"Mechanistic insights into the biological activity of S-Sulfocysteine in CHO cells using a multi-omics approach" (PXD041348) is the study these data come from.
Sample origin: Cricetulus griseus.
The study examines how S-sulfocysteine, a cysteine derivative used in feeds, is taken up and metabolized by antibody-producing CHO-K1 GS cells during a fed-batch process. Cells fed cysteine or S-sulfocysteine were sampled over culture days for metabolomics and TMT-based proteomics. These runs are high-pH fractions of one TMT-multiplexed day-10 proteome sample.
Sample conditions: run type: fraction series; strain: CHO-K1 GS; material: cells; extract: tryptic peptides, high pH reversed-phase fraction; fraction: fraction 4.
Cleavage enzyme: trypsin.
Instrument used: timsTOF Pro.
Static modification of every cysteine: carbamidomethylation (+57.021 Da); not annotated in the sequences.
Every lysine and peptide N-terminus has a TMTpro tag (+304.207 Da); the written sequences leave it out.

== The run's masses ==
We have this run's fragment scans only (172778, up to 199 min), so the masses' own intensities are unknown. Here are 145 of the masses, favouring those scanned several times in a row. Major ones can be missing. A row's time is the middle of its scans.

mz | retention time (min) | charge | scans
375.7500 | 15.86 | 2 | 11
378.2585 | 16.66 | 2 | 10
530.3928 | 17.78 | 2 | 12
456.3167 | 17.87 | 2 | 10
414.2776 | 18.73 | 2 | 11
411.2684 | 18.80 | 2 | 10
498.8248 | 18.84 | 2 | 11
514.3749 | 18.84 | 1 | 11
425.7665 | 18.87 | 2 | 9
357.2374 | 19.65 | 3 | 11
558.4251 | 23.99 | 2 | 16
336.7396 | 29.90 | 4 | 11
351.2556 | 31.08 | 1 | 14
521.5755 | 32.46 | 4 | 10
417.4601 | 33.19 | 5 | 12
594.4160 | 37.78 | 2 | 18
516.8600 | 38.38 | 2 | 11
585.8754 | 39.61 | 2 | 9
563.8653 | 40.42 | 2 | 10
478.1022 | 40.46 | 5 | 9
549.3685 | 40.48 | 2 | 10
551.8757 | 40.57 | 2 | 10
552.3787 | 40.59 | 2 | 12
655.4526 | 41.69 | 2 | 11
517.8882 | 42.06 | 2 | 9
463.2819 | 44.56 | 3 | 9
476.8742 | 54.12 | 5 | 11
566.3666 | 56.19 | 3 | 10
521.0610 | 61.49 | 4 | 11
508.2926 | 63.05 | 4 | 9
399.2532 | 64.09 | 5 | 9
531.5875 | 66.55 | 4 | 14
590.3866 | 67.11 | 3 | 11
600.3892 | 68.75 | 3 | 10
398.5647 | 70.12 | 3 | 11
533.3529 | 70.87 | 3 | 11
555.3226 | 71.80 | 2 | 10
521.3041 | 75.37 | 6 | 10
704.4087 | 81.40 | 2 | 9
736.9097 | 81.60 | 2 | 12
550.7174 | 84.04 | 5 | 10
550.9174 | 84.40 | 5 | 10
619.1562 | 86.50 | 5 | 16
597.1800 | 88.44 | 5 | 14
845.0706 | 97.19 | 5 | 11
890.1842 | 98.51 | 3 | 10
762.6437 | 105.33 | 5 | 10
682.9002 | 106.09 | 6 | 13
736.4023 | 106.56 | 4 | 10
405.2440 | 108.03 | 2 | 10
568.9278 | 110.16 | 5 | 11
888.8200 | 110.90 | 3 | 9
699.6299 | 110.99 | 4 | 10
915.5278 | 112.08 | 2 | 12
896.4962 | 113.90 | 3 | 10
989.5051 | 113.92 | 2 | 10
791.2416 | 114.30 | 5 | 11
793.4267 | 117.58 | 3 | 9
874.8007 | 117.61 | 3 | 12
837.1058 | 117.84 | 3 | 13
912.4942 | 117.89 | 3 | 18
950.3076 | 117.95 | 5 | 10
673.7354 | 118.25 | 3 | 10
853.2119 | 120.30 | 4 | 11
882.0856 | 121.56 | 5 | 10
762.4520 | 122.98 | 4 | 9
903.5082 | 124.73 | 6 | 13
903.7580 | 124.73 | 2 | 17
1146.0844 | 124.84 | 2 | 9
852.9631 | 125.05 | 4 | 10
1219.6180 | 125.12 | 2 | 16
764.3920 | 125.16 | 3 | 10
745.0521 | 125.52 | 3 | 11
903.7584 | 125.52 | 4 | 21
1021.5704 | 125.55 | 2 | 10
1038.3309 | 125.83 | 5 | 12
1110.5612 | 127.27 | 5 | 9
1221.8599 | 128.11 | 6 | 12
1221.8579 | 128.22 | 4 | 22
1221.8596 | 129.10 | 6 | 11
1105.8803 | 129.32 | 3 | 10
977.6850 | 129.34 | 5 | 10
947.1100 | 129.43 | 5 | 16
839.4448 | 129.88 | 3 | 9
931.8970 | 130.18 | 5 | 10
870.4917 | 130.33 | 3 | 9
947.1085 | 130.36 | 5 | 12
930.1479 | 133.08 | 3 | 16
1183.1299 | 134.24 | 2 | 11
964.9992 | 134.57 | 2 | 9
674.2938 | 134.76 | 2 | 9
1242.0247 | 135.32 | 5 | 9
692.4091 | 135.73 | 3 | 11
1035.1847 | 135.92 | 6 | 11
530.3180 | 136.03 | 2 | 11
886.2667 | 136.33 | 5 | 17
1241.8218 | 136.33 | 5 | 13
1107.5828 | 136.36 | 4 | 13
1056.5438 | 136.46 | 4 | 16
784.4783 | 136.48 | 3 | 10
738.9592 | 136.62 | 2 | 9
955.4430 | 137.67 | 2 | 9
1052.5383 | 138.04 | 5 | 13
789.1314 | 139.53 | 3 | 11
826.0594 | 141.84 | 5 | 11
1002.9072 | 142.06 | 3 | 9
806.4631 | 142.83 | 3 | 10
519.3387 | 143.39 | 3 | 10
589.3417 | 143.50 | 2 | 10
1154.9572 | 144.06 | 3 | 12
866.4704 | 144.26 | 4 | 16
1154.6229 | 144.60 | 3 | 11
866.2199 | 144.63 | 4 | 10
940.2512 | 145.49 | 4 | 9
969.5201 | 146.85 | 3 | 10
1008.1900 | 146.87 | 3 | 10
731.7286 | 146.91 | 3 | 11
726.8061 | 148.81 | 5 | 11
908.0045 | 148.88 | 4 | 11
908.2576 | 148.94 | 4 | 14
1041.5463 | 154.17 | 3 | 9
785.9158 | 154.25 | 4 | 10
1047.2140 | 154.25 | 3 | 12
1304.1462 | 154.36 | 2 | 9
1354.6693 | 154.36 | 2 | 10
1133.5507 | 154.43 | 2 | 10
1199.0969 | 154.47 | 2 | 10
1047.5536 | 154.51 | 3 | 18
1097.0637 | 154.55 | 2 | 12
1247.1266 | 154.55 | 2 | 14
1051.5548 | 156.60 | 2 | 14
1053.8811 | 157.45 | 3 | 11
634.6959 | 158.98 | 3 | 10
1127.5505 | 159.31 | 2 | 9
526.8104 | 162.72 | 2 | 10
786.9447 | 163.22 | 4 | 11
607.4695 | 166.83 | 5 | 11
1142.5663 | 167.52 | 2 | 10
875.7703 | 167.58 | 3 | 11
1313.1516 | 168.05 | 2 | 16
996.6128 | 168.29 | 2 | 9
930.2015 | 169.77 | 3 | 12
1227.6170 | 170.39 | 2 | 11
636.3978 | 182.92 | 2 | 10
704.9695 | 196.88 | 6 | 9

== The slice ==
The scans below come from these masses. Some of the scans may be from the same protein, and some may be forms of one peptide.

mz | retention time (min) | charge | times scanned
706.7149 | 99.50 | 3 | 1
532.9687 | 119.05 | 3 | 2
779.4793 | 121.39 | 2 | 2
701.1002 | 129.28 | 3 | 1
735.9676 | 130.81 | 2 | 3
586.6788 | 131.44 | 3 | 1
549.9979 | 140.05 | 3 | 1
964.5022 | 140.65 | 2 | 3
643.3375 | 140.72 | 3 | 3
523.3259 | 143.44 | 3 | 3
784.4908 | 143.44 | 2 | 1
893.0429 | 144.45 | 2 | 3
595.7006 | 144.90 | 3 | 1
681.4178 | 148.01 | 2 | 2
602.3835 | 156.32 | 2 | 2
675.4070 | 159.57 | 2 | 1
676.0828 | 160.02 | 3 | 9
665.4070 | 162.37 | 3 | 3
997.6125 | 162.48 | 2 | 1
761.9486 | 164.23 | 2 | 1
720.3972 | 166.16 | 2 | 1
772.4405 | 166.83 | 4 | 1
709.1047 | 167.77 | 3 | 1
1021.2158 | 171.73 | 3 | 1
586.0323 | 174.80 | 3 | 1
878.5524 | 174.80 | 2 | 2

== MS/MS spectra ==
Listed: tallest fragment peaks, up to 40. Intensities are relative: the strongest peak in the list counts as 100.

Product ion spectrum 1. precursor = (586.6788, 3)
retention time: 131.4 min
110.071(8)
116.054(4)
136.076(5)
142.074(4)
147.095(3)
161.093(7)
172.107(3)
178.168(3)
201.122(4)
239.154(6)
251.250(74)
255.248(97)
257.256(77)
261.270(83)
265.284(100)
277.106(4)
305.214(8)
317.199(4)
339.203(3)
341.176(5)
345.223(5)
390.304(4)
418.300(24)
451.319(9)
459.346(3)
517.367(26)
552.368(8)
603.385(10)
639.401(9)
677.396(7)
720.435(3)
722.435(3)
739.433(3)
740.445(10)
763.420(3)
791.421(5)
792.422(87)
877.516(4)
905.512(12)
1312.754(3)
Labelled peaks: 451.319 -> y1 +K | 552.368 -> y2 +T | 639.401 -> y3 +S | 740.445 -> y4 +T | 418.300 -> b1 +L | 517.367 -> b2 +V | 677.396 -> b3 +C | 792.422 -> b4 +D | 905.512 -> b5 +L | 722.435 -> y4-H2O | 390.304 -> a1 | 877.516 -> a5 | 305.214 -> cleaved tag
Likeliest peptide: LVCDLITSTK 99%
Source protein: Inositol 1,4,5-trisphosphate receptor (A0A8C2LFY5)

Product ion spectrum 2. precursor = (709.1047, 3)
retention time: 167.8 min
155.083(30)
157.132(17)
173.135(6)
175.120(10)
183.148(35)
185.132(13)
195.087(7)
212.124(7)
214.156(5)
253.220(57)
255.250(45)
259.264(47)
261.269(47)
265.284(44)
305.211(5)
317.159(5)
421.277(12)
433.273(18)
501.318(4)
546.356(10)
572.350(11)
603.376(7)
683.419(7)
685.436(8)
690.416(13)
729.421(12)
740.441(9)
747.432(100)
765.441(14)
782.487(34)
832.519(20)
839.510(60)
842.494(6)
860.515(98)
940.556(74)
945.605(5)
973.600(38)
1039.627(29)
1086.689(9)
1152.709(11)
Labelled peaks: 501.318 -> y4 | 572.350 -> y5 +A | 685.436 -> y6 +L | 782.487 -> y7 +P | 839.510 -> y8 +G | 940.556 -> y9 +T | 1039.627 -> y10 +V | 1152.709 -> y11 +L | 433.273 -> b1 +Q | 546.356 -> b2 +L | 603.376 -> b3 +G | 690.416 -> b4 +S | 747.432 -> b5 +G | 860.515 -> b6 +L | 973.600 -> b7 +L | 1086.689 -> b8 +L | 729.421 -> b5-H2O | 832.519 -> a6 | 945.605 -> a7 | 155.083 -> int(GP)
Likeliest peptide: QLGSGLLLVTGPLALNRV 99%
Source protein: 60S ribosomal protein L6 (LOC100770677, A0A3L7HPP8)

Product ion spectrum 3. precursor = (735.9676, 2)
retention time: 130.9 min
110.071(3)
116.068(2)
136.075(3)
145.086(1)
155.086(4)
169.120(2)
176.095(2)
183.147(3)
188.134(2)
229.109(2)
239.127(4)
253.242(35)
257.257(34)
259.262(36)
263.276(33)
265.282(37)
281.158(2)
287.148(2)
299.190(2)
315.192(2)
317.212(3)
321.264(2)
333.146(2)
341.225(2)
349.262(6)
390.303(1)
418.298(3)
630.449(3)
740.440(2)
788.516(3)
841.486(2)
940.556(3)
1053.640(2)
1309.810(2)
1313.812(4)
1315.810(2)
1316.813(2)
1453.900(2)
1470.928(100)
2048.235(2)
Labelled peaks: 740.440 -> y7 | 841.486 -> y8 +T | 940.556 -> y9 +V | 1053.640 -> y10 +L | 418.298 -> b1 +L | 630.449 -> b3 +LV | 788.516 -> b5 +TG | 390.303 -> a1 | 1470.928 -> precursor
Likeliest peptide: LLVTGPLALNR 85%
Source protein: 60S ribosomal protein L6 (LOC100770677, A0A3L7HPP8)

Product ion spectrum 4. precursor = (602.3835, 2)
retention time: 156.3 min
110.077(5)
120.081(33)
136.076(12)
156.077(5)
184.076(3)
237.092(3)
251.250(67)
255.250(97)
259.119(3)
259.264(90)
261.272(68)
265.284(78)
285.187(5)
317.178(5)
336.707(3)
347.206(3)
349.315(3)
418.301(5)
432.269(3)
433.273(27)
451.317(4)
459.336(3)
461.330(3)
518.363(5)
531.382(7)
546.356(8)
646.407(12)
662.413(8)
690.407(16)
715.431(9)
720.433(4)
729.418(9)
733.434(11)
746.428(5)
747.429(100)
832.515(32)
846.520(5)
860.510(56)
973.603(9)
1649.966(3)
Compared with scan 2, the neutral mass is about 921.54 Da lighter. The peaks in common include that scan's b1, b2, b4, b5, b6 and b7.
Labelled peaks: 433.273 -> b1 +Q | 546.356 -> b2 +L | 690.407 -> b4 +GS | 747.429 -> b5 +G | 860.510 -> b6 +L | 973.603 -> b7 +L | 729.418 -> b5-H2O | 518.363 -> a2 | 662.413 -> a4 | 832.515 -> a6
Likeliest peptide: QLGSGLLLV 99%
Source protein: 60S ribosomal protein L6 (LOC100770677, A0A3L7HPP8)

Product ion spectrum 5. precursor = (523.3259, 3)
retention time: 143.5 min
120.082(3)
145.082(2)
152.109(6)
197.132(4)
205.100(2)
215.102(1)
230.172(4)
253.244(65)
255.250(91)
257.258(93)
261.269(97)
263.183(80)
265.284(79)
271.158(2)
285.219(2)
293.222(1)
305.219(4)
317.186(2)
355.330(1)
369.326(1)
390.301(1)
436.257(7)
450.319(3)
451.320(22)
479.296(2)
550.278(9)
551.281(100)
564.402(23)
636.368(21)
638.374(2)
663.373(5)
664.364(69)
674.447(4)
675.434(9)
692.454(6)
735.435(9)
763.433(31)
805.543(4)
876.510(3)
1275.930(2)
Labelled peaks: 451.320 -> y1 +K | 564.402 -> y2 +L | 692.454 -> y3 +Q | 805.543 -> y4 +L | 436.257 -> b1 +M | 551.281 -> b2 +D | 664.364 -> b3 +L | 763.433 -> b4 +V | 876.510 -> b5 +L | 674.447 -> y3-H2O | 675.434 -> y3-NH3 | 636.368 -> a3 | 735.435 -> a4
Likeliest peptide: MDLVLQLK 99%
Source protein: Inositol 1,4,5-trisphosphate receptor (A0A8C2LFY5)

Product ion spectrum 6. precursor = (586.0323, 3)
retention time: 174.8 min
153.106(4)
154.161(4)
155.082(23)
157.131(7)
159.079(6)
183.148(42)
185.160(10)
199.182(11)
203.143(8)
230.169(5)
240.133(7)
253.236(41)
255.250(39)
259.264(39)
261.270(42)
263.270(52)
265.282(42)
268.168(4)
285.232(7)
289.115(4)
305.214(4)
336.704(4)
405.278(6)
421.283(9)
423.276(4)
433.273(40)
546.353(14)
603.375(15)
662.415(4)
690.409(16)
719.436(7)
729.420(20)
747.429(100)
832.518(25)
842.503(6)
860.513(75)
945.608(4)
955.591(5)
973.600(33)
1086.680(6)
Compared with scan 2, the neutral mass is about 369.22 Da lighter. The peaks in common include scan 2's b1, b2, b3, b4, b5, b6, b7 and b8.
Labelled peaks: 433.273 -> b1 +Q | 546.353 -> b2 +L | 603.375 -> b3 +G | 690.409 -> b4 +S | 747.429 -> b5 +G | 860.513 -> b6 +L | 973.600 -> b7 +L | 1086.680 -> b8 +L | 729.420 -> b5-H2O | 842.503 -> b6-H2O | 955.591 -> b7-H2O | 405.278 -> a1 | 662.415 -> a4 | 719.436 -> a5 | 832.518 -> a6 | 945.608 -> a7 | 155.082 -> int(GP) | 305.214 -> cleaved tag
Likeliest peptide: QLGSGLLLVTGPLAL 99%
Source protein: 60S ribosomal protein L6 (LOC100770677, A0A3L7HPP8)

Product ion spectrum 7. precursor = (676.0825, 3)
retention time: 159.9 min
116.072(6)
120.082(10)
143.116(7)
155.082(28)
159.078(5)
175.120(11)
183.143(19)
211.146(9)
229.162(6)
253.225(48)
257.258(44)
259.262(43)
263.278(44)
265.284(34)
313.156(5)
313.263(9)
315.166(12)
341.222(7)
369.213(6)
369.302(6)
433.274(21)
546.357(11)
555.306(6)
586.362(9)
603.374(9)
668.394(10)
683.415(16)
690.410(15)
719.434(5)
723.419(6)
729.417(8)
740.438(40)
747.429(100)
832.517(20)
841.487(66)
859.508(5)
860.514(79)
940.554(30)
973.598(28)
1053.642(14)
Compared with scan 2, the neutral mass is about 99.07 Da lighter. The peaks in common include scan 2's b1, b2, b3, b4, b5, b6 and b7. Shifted by that mass: scan 2's y6 to 586.362 (y5 here), y7 to 683.415 (y6 here), y8 to 740.438 (y7 here), y9 to 841.487 (y8 here), y10 to 940.554 (y9 here).
Labelled peaks: 175.120 -> y1 +R | 586.362 -> y5 | 683.415 -> y6 +P | 740.438 -> y7 +G | 841.487 -> y8 +T | 940.554 -> y9 +V | 1053.642 -> y10 +L | 433.274 -> b1 +Q | 546.357 -> b2 +L | 603.374 -> b3 +G | 690.410 -> b4 +S | 747.429 -> b5 +G | 860.514 -> b6 +L | 973.598 -> b7 +L | 723.419 -> y7-NH3 | 729.417 -> b5-H2O | 719.434 -> a5 | 832.517 -> a6 | 155.082 -> int(GP) | 315.166 -> int(LGSG) | 369.213 -> int(TGPL)
Likeliest peptide: QLGSGLLLVTGPLALNR 99%
Source protein: 60S ribosomal protein L6 (LOC100770677, A0A3L7HPP8)

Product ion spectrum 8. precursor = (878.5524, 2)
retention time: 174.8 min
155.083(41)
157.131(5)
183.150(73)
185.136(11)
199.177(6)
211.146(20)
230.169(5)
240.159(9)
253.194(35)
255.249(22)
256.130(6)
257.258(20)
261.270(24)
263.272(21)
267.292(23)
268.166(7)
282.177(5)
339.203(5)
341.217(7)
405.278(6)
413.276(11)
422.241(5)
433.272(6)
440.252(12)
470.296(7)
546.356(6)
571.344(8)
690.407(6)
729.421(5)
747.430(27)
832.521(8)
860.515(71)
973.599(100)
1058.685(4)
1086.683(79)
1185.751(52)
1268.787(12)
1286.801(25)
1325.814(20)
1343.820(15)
The same neutral mass as scan 6, at another charge and at about the same time. The peaks in common include that scan's b1, b2, b4, b5, b6, b7 and b8.
Labelled peaks: 413.276 -> y4 | 470.296 -> y5 +G | 571.344 -> y6 +T | 433.272 -> b1 +Q | 546.356 -> b2 +L | 690.407 -> b4 +GS | 747.430 -> b5 +G | 860.515 -> b6 +L | 973.599 -> b7 +L | 1086.683 -> b8 +L | 1185.751 -> b9 +V | 1286.801 -> b10 +T | 1343.820 -> b11 +G | 729.421 -> b5-H2O | 1268.787 -> b10-H2O | 1325.814 -> b11-H2O | 405.278 -> a1 | 832.521 -> a6 | 1058.685 -> a8 | 155.083 -> int(GP) | 183.150 -> int(PL-CO) | 211.146 -> int(PL) | 256.130 -> int(TGP) | 268.166 -> int(GPL) | 339.203 -> int(GPLA)
Likeliest peptide: QLGSGLLLVTGPLAL 99%
Source protein: 60S ribosomal protein L6 (LOC100770677, A0A3L7HPP8)

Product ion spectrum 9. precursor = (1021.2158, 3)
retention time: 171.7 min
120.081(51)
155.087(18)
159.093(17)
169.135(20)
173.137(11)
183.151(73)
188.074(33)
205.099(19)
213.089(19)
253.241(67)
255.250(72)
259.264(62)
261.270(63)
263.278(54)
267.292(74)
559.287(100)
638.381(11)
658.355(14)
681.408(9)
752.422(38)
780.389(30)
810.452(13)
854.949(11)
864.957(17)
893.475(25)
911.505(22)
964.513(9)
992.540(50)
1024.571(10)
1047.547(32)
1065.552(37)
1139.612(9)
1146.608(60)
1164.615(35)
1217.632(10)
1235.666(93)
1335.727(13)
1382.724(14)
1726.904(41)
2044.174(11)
Labelled peaks: 681.408 -> y3 +ETK | 810.452 -> y4 +E | 911.505 -> y5 +T | 1024.571 -> y6 +L | 1726.904 -> y12 | 780.389 -> b4 | 893.475 -> b5 +I | 992.540 -> b6 +V | 1139.612 -> b7 +F | 1335.727 -> b9 +PV | 854.949 -> y12-H2O++ | 120.081 -> imm. F
Likeliest peptide: SMEQIVFPVPGICQFLTEETK 90%
Source protein: Inositol 1,4,5-trisphosphate receptor (A0A8C2LFY5)

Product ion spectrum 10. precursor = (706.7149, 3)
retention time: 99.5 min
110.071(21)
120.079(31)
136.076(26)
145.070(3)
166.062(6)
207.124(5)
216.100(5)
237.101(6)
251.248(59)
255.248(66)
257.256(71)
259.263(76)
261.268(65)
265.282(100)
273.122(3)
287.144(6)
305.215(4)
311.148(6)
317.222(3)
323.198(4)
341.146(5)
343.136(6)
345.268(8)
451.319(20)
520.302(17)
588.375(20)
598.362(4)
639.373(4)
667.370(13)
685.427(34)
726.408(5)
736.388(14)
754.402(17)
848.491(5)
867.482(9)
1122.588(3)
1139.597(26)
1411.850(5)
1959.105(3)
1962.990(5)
Labelled peaks: 451.319 -> y1 +K | 588.375 -> y2 +H | 685.427 -> y3 +P | 848.491 -> y4 +Y | 520.302 -> b2 +SQ | 667.370 -> b3 +F | 754.402 -> b4 +S | 867.482 -> b5 +L | 1139.597 -> b8 +TNG | 736.388 -> b4-H2O | 639.373 -> a3 | 726.408 -> a4 | 110.071 -> imm. H | 120.079 -> imm. F | 136.076 -> imm. Y | 305.215 -> cleaved tag
Likeliest peptide: SQFSLTNGMYPHK 99%
Source protein: 60S ribosomal protein L6 (LOC100770677, A0A3L7HPP8)

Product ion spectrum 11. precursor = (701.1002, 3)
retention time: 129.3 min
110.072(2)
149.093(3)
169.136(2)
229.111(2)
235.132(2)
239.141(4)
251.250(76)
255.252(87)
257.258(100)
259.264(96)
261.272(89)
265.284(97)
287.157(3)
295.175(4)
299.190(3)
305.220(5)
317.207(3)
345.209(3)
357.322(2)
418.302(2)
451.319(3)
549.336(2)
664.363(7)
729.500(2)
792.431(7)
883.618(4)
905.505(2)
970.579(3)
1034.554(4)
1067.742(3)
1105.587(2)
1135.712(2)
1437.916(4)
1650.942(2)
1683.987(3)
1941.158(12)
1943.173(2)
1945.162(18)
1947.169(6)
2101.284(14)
Labelled peaks: 451.319 -> y1 +K | 883.618 -> y2 +K | 1067.742 -> y4 +AL | 1437.916 -> y7 +QLE | 1683.987 -> y9 +MD | 418.302 -> b1 +L | 549.336 -> b2 +M | 664.363 -> b3 +D | 792.431 -> b4 +Q | 905.505 -> b5 +L | 1034.554 -> b6 +E | 1105.587 -> b7 +A | 1650.942 -> b9 +LK | 2101.284 -> precursor
Likeliest peptide: LMDQLEALKK 90%
Source protein: Vacuolar protein sorting-associated protein VTA1 homolog (Vta1, G3HAV4)

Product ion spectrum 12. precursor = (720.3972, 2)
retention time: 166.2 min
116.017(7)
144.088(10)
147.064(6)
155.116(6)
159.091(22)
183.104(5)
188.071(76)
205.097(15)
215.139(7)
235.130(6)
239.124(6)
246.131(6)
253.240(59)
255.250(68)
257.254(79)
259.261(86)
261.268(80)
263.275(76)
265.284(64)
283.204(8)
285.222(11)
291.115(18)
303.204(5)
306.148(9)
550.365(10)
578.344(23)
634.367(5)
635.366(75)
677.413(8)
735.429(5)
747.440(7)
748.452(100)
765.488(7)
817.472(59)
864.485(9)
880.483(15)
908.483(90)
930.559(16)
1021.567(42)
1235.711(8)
Labelled peaks: 205.097 -> y1 +W | 306.148 -> y2 +T | 578.344 -> b3 +TTA | 635.366 -> b4 +G | 748.452 -> b5 +L | 908.483 -> b6 +C | 1021.567 -> b7 +L | 1235.711 -> b9 +LT | 880.483 -> a6 | 159.091 -> imm. W
Likeliest peptide: TTAGLCLLTW 99%
Source protein: Acylglycerol kinase, mitochondrial (Agk, G3HGK7)

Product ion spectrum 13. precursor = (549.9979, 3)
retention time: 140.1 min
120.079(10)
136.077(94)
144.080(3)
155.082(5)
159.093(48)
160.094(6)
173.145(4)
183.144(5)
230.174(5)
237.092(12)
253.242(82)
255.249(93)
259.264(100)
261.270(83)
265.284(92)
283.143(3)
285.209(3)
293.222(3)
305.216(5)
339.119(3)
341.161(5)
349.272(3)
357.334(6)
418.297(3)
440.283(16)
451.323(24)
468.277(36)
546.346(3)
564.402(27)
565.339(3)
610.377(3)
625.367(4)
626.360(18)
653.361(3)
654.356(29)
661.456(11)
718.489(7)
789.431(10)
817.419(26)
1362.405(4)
Labelled peaks: 451.323 -> y1 +K | 564.402 -> y2 +L | 661.456 -> y3 +P | 468.277 -> b1 +Y | 654.356 -> b2 +W | 817.419 -> b3 +Y | 440.283 -> a1 | 626.360 -> a2 | 789.431 -> a3 | 136.077 -> imm. Y | 159.093 -> imm. W | 305.216 -> cleaved tag
Likeliest peptide: YWYLGPLK 99%
Source protein: Acylglycerol kinase, mitochondrial (Agk, G3HGK7)

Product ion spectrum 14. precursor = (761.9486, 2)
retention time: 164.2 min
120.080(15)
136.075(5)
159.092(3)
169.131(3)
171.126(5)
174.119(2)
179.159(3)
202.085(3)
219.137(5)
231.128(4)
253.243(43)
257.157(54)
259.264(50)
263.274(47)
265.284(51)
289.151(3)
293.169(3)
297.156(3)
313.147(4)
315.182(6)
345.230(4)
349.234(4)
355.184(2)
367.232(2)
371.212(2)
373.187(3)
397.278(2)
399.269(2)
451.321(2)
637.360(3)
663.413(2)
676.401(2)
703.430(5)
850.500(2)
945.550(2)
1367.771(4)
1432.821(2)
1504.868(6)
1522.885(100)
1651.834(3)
Labelled peaks: 703.430 -> b4 | 850.500 -> b5 +F | 1522.885 -> precursor | 120.080 -> imm. F
Likeliest peptide: AVVEFLSNLAR 60%
Source protein: Chromatin assembly factor 1 subunit B (Chaf1b, A0A9J7G1Q4), if the peptide is right

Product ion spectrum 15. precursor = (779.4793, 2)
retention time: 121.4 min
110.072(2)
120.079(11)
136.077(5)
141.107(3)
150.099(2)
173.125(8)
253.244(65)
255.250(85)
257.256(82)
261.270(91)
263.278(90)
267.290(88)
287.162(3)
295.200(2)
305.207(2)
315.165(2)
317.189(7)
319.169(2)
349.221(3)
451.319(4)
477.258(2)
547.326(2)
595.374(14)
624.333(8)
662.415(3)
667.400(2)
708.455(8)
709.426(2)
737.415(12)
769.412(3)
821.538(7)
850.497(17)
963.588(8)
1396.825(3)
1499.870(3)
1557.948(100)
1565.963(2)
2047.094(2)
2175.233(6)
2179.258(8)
Labelled peaks: 451.319 -> y1 +K | 595.374 -> y3 +GS | 708.455 -> y4 +I | 821.538 -> y5 +I | 477.258 -> b2 +GD | 624.333 -> b3 +F | 737.415 -> b4 +I | 850.497 -> b5 +I | 963.588 -> b6 +I | 1557.948 -> precursor | 120.079 -> imm. F
Likeliest peptide: GDFIIIGSK 90%
Source protein: Acylglycerol kinase, mitochondrial (Agk, G3HGK7)

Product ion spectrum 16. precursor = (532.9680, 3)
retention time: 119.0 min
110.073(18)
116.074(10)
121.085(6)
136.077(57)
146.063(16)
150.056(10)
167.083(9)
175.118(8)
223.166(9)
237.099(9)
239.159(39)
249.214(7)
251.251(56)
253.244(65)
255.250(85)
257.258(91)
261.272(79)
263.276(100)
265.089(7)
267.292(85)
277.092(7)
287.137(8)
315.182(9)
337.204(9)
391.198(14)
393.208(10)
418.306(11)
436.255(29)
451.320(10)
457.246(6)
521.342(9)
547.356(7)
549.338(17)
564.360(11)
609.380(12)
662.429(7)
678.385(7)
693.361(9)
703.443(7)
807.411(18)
Labelled peaks: 175.118 -> y1 +R | 693.361 -> y5 | 807.411 -> y6 +N | 436.255 -> b1 +M | 549.338 -> b2 +L | 662.429 -> b3 +L | 521.342 -> a2 | 136.077 -> imm. Y
Likeliest peptide: MLLQNYLQNR 99%
Source protein: Inositol 1,4,5-trisphosphate receptor (A0A8C2LFY5)

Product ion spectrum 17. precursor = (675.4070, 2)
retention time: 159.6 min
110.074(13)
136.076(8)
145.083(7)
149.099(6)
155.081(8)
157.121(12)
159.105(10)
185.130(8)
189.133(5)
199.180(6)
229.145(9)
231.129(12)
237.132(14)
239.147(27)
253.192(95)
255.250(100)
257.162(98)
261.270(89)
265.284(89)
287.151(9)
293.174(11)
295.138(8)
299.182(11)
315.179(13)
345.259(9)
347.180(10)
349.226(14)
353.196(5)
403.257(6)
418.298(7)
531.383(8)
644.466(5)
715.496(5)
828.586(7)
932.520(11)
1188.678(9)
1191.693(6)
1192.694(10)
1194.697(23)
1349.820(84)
Labelled peaks: 932.520 -> y8 | 418.298 -> b1 +L | 531.383 -> b2 +L | 644.466 -> b3 +L | 715.496 -> b4 +A | 828.586 -> b5 +I | 1349.820 -> precursor
Likeliest peptide: LLLAIMESR 45%; LLLALMESR 45%
These differ only by I and L, which have the same mass.
Source protein: Inositol 1,4,5-trisphosphate receptor (A0A8C2LFY5)

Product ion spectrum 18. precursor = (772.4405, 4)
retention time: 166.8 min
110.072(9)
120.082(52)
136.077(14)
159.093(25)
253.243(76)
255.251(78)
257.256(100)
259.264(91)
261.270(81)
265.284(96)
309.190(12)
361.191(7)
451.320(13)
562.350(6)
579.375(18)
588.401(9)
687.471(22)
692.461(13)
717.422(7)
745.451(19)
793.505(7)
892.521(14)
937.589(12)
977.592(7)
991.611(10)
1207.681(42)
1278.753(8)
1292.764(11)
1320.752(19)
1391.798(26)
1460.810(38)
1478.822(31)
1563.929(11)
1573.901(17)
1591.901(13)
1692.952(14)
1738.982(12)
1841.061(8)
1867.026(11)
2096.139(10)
Labelled peaks: 451.320 -> y1 +K | 579.375 -> y2 +Q | 692.461 -> y3 +L | 793.505 -> y4 +T | 991.611 -> y6 +PT | 588.401 -> b3 +LVA | 687.471 -> b4 +V | 1207.681 -> b9 | 1320.752 -> b10 +I | 1391.798 -> b11 +A | 1478.822 -> b12 +S | 1591.901 -> b13 +L | 1738.982 -> b14 +F | 2096.139 -> b17 +ELD | 562.350 -> y2-NH3 | 1460.810 -> b12-H2O | 1573.901 -> b13-H2O | 1292.764 -> a10 | 110.072 -> imm. H | 120.082 -> imm. F
Likeliest peptide: LVAVPHGNDIASLFELDPTTLQK 99%
Source protein: Inositol 1,4,5-trisphosphate receptor (A0A8C2LFY5)

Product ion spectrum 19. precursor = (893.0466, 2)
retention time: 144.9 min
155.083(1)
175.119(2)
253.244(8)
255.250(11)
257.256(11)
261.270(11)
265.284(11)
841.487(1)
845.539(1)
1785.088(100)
Labelled peaks: 175.119 -> y1 +R | 841.487 -> y8 | 845.539 -> b6 | 1785.088 -> precursor
Likeliest peptide: GSGLLLVTGPLALNR 60%
Source protein: 60S ribosomal protein L6 (LOC100770677, A0A3L7HPP8), if the peptide is right

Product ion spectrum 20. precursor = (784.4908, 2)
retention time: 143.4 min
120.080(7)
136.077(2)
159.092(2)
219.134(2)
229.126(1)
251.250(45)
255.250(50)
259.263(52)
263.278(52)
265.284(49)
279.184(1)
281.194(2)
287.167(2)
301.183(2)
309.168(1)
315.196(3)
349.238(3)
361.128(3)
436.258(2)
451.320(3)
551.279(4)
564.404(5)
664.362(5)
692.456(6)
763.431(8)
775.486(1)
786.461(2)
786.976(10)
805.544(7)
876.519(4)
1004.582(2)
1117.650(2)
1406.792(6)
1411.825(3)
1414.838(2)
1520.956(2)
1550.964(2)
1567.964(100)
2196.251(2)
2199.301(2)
The same neutral mass as scan 5, in a different charge state and at about the same time. Shared peaks include scan 5's b2, b3, b4, b5, y1, y2, y3 and y4.
Labelled peaks: 451.320 -> y1 +K | 564.404 -> y2 +L | 692.456 -> y3 +Q | 805.544 -> y4 +L | 436.258 -> b1 +M | 551.279 -> b2 +D | 664.362 -> b3 +L | 763.431 -> b4 +V | 876.519 -> b5 +L | 1004.582 -> b6 +Q | 1117.650 -> b7 +L | 775.486 -> precursor-H2O++ | 1567.964 -> precursor
Likeliest peptide: MDLVLQLK 90%
Source protein: Inositol 1,4,5-trisphosphate receptor (A0A8C2LFY5)

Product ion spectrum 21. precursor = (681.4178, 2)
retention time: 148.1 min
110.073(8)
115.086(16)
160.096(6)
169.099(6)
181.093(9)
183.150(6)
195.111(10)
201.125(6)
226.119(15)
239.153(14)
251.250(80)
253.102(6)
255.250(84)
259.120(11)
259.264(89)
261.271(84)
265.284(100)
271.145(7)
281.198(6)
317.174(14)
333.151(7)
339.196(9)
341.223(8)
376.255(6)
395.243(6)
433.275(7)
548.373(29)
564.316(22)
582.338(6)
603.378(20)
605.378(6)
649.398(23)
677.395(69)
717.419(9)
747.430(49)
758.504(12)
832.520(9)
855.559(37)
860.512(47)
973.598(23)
Labelled peaks: 433.275 -> b1 +Q | 603.378 -> b3 +LG | 747.430 -> b5 +SG | 860.512 -> b6 +L | 973.598 -> b7 +L | 832.520 -> a6
Likeliest peptide: QLGSGLLLVTG 50%
Source protein: 60S ribosomal protein L6 (LOC100770677, A0A3L7HPP8), if the peptide is right

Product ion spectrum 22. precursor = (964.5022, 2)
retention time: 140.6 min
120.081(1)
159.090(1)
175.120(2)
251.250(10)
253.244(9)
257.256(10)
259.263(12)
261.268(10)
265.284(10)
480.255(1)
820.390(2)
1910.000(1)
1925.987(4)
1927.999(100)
Labelled peaks: 175.120 -> y1 +R | 480.255 -> y4 +AFS | 820.390 -> y7 +PQD | 1927.999 -> precursor | 120.081 -> imm. F | 159.090 -> imm. W
Likeliest peptide: LASFWAQPQDAFSR 60%
Source protein: Acylglycerol kinase, mitochondrial (Agk, G3HGK7), if the peptide is right

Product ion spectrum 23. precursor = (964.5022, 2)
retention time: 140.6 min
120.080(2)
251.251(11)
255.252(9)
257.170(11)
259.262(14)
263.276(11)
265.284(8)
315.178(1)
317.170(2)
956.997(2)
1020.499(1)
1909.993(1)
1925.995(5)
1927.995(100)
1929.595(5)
Labelled peaks: 1927.995 -> precursor | 120.080 -> imm. F
Likeliest peptide: LASFWAQPQDAFSR 60%
Source protein: Acylglycerol kinase, mitochondrial (Agk, G3HGK7), if the peptide is right

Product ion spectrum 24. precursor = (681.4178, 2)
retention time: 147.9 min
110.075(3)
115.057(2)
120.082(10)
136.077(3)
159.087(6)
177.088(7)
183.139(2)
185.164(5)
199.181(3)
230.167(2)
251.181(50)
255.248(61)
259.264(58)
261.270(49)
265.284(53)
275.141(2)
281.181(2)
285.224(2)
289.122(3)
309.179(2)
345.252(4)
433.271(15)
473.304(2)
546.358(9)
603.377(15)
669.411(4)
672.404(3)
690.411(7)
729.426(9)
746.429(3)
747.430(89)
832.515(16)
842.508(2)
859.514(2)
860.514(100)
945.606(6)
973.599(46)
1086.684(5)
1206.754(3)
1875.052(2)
Compared with scan 4, this peptide measures about 158.07 Da heavier. Shared peaks include that scan's b1, b2, b4, b5, b6 and b7.
Labelled peaks: 177.088 -> y2 +TG | 433.271 -> b1 +Q | 546.358 -> b2 +L | 603.377 -> b3 +G | 690.411 -> b4 +S | 747.430 -> b5 +G | 860.514 -> b6 +L | 973.599 -> b7 +L | 1086.684 -> b8 +L | 729.426 -> b5-H2O | 842.508 -> b6-H2O | 832.515 -> a6 | 945.606 -> a7
Likeliest peptide: QLGSGLLLVTG 99%
Source protein: 60S ribosomal protein L6 (LOC100770677, A0A3L7HPP8)

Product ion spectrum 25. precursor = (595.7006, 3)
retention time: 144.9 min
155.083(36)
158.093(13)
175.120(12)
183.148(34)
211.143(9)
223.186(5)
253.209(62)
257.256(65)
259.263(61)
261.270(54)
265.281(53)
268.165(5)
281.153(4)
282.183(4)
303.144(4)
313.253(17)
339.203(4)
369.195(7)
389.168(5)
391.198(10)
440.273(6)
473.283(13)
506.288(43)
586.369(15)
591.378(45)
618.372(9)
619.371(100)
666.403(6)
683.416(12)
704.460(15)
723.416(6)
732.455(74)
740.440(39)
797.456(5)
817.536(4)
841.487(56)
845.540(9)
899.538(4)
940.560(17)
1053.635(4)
Against scan 7, the neutral mass is about 241.15 Da lighter. The peaks in common include that scan's y1, y5, y6, y7, y8, y9 and y10. Moved by the same mass: scan 7's b5 to 506.288 (b3 here), b6 to 619.371 (b4 here), b7 to 732.455 (b5 here).
Labelled peaks: 175.120 -> y1 +R | 473.283 -> y4 +ALN | 586.369 -> y5 +L | 683.416 -> y6 +P | 740.440 -> y7 +G | 841.487 -> y8 +T | 940.560 -> y9 +V | 1053.635 -> y10 +L | 506.288 -> b3 +GSG | 619.371 -> b4 +L | 732.455 -> b5 +L | 845.540 -> b6 +L | 158.093 -> y1-NH3 | 723.416 -> y7-NH3 | 591.378 -> a4 | 704.460 -> a5 | 155.083 -> int(GP) | 183.148 -> int(PL-CO) | 211.143 -> int(PL) | 268.165 -> int(GPL) | 282.183 -> int(PLA) | 339.203 -> int(GPLA)
Likeliest peptide: GSGLLLVTGPLALNR 99%
Source protein: 60S ribosomal protein L6 (LOC100770677, A0A3L7HPP8)

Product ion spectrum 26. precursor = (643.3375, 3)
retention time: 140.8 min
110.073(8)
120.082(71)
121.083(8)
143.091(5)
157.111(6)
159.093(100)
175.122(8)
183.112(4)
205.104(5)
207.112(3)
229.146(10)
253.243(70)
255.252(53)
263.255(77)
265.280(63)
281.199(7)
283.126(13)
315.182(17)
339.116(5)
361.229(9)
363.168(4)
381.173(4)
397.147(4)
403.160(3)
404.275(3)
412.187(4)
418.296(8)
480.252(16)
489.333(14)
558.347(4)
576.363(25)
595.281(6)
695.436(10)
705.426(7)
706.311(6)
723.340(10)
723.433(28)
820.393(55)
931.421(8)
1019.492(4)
Labelled peaks: 480.252 -> y4 | 595.281 -> y5 +D | 723.340 -> y6 +Q | 820.393 -> y7 +P | 1019.492 -> y9 +AQ | 418.296 -> b1 +L | 489.333 -> b2 +A | 576.363 -> b3 +S | 723.433 -> b4 +F | 706.311 -> y6-NH3 | 931.421 -> y8-NH3 | 558.347 -> b3-H2O | 705.426 -> b4-H2O | 695.436 -> a4 | 120.082 -> imm. F | 159.093 -> imm. W
Likeliest peptide: LASFWAQPQDAFSR 99%
Source protein: Acylglycerol kinase, mitochondrial (Agk, G3HGK7)

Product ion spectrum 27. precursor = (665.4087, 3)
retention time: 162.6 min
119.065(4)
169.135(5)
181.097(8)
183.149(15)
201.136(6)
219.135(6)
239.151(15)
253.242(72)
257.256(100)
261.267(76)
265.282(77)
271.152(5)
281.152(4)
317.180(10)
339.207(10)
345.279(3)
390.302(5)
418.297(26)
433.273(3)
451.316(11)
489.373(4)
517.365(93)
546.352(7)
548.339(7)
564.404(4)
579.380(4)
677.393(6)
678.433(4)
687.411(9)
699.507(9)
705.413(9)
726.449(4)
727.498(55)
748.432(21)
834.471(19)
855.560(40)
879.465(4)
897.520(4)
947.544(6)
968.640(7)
Labelled peaks: 451.316 -> y1 +K | 564.404 -> y2 +I | 418.297 -> b1 +L | 705.413 -> b3 +WT | 834.471 -> b4 +E | 947.544 -> b5 +I | 687.411 -> b3-H2O | 390.302 -> a1
Likeliest peptide: LWTEIPTAITIK 90%
Source protein: Inositol 1,4,5-trisphosphate receptor (A0A8C2LFY5)

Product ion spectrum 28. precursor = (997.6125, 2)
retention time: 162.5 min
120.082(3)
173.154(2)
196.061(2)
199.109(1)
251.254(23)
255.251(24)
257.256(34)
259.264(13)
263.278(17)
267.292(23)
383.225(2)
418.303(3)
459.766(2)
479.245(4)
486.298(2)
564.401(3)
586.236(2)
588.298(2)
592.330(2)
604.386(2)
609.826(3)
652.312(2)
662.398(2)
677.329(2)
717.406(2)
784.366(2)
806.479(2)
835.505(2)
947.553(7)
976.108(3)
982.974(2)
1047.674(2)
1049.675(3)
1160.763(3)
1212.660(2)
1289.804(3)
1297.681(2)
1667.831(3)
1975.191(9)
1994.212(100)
The same neutral mass as scan 27, in a different charge state and at about the same time. Shared peaks include that scan's b1, b5 and y2.
Labelled peaks: 564.401 -> y2 +IK | 1047.674 -> y7 | 1160.763 -> y8 +I | 1289.804 -> y9 +E | 418.303 -> b1 +L | 604.386 -> b2 +W | 947.553 -> b5 +TEI | 1994.212 -> precursor
Likeliest peptide: LWTEIPTAITIK 90%
Source protein: Inositol 1,4,5-trisphosphate receptor (A0A8C2LFY5)

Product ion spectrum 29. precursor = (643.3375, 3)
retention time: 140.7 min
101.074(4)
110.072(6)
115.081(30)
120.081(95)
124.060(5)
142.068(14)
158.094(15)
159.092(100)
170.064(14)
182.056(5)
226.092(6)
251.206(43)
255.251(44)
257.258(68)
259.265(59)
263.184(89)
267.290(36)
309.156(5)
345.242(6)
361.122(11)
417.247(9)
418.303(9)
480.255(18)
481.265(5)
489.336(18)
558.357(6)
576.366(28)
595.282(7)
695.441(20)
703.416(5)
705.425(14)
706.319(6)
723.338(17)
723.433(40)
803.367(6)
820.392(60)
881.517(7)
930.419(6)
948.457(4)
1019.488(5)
The same precursor as scan 26 and at about the same time. Recurring here: that scan's b2, b3, b4, y4, y5, y6, y7 and y9.
Labelled peaks: 480.255 -> y4 | 595.282 -> y5 +D | 723.338 -> y6 +Q | 820.392 -> y7 +P | 948.457 -> y8 +Q | 1019.488 -> y9 +A | 489.336 -> b2 +LA | 576.366 -> b3 +S | 723.433 -> b4 +F | 158.094 -> y1-NH3 | 706.319 -> y6-NH3 | 803.367 -> y7-NH3 | 558.357 -> b3-H2O | 705.425 -> b4-H2O | 695.441 -> a4 | 120.081 -> imm. F | 159.092 -> imm. W
Likeliest peptide: LASFWAQPQDAFSR 99%
Source protein: Acylglycerol kinase, mitochondrial (Agk, G3HGK7)

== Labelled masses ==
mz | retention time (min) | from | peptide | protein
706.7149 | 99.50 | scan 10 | SQFSLTNGMYPHK | 60S ribosomal protein L6 (A0A3L7HPP8)
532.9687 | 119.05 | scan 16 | MLLQNYLQNR | Inositol 1,4,5-trisphosphate receptor (A0A8C2LFY5)
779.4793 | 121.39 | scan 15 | GDFIIIGSK | Agk
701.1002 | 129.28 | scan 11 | LMDQLEALKK | Vta1
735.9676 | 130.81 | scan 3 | LLVTGPLALNR | 60S ribosomal protein L6 (A0A3L7HPP8)
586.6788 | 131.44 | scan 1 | LVCDLITSTK | Inositol 1,4,5-trisphosphate receptor (A0A8C2LFY5)
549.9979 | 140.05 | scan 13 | YWYLGPLK | Agk
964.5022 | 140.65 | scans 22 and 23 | LASFWAQPQDAFSR (uncertain) | Agk, if the peptide is right
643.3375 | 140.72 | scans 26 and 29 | LASFWAQPQDAFSR | Agk
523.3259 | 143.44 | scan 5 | MDLVLQLK | Inositol 1,4,5-trisphosphate receptor (A0A8C2LFY5)
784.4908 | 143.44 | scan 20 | MDLVLQLK | Inositol 1,4,5-trisphosphate receptor (A0A8C2LFY5)
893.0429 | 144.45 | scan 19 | GSGLLLVTGPLALNR (uncertain) | 60S ribosomal protein L6 (A0A3L7HPP8), if the peptide is right
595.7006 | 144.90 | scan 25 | GSGLLLVTGPLALNR | 60S ribosomal protein L6 (A0A3L7HPP8)
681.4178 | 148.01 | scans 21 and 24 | QLGSGLLLVTG | 60S ribosomal protein L6 (A0A3L7HPP8)
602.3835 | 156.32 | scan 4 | QLGSGLLLV | 60S ribosomal protein L6 (A0A3L7HPP8)
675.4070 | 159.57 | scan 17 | LLLAIMESR (I or L uncertain) | Inositol 1,4,5-trisphosphate receptor (A0A8C2LFY5)
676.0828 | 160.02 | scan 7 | QLGSGLLLVTGPLALNR | 60S ribosomal protein L6 (A0A3L7HPP8)
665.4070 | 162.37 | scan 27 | LWTEIPTAITIK | Inositol 1,4,5-trisphosphate receptor (A0A8C2LFY5)
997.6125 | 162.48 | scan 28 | LWTEIPTAITIK | Inositol 1,4,5-trisphosphate receptor (A0A8C2LFY5)
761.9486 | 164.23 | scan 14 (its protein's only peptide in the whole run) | AVVEFLSNLAR (uncertain) | Chaf1b, if the peptide is right (rests on one peptide)
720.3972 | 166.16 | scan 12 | TTAGLCLLTW | Agk
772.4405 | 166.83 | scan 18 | LVAVPHGNDIASLFELDPTTLQK | Inositol 1,4,5-trisphosphate receptor (A0A8C2LFY5)
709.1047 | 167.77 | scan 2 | QLGSGLLLVTGPLALNRV | 60S ribosomal protein L6 (A0A3L7HPP8)
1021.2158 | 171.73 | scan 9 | SMEQIVFPVPGICQFLTEETK | Inositol 1,4,5-trisphosphate receptor (A0A8C2LFY5)
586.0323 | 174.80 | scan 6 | QLGSGLLLVTGPLAL | 60S ribosomal protein L6 (A0A3L7HPP8)
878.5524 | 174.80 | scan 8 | QLGSGLLLVTGPLAL | 60S ribosomal protein L6 (A0A3L7HPP8)

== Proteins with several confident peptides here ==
- Scans 1, 5, 9, 16, 17, 18, 20, 27 and 28: 7 peptides of Inositol 1,4,5-trisphosphate receptor (A0A8C2LFY5). These scans cover residues 356-378, 804-815, 1691-1700, 1738-1747, 1987-1994, 2000-2008 and 2133-2153 of its 2672 residues.
- Scans 2, 3, 4, 6, 7, 8, 10, 24 and 25: 8 peptides of 60S ribosomal protein L6 (LOC100770677, A0A3L7HPP8). These scans cover residues 170-187 and 276-288 of its 291 residues. Scans 19 and 21 may belong here too.
- Scans 12, 13, 15, 26 and 29: 4 peptides of Acylglycerol kinase, mitochondrial (Agk, G3HGK7). These scans cover residues 15-24, 224-231, 282-295 and 342-350 of its 421 residues. Scans 22 and 23 may belong here too.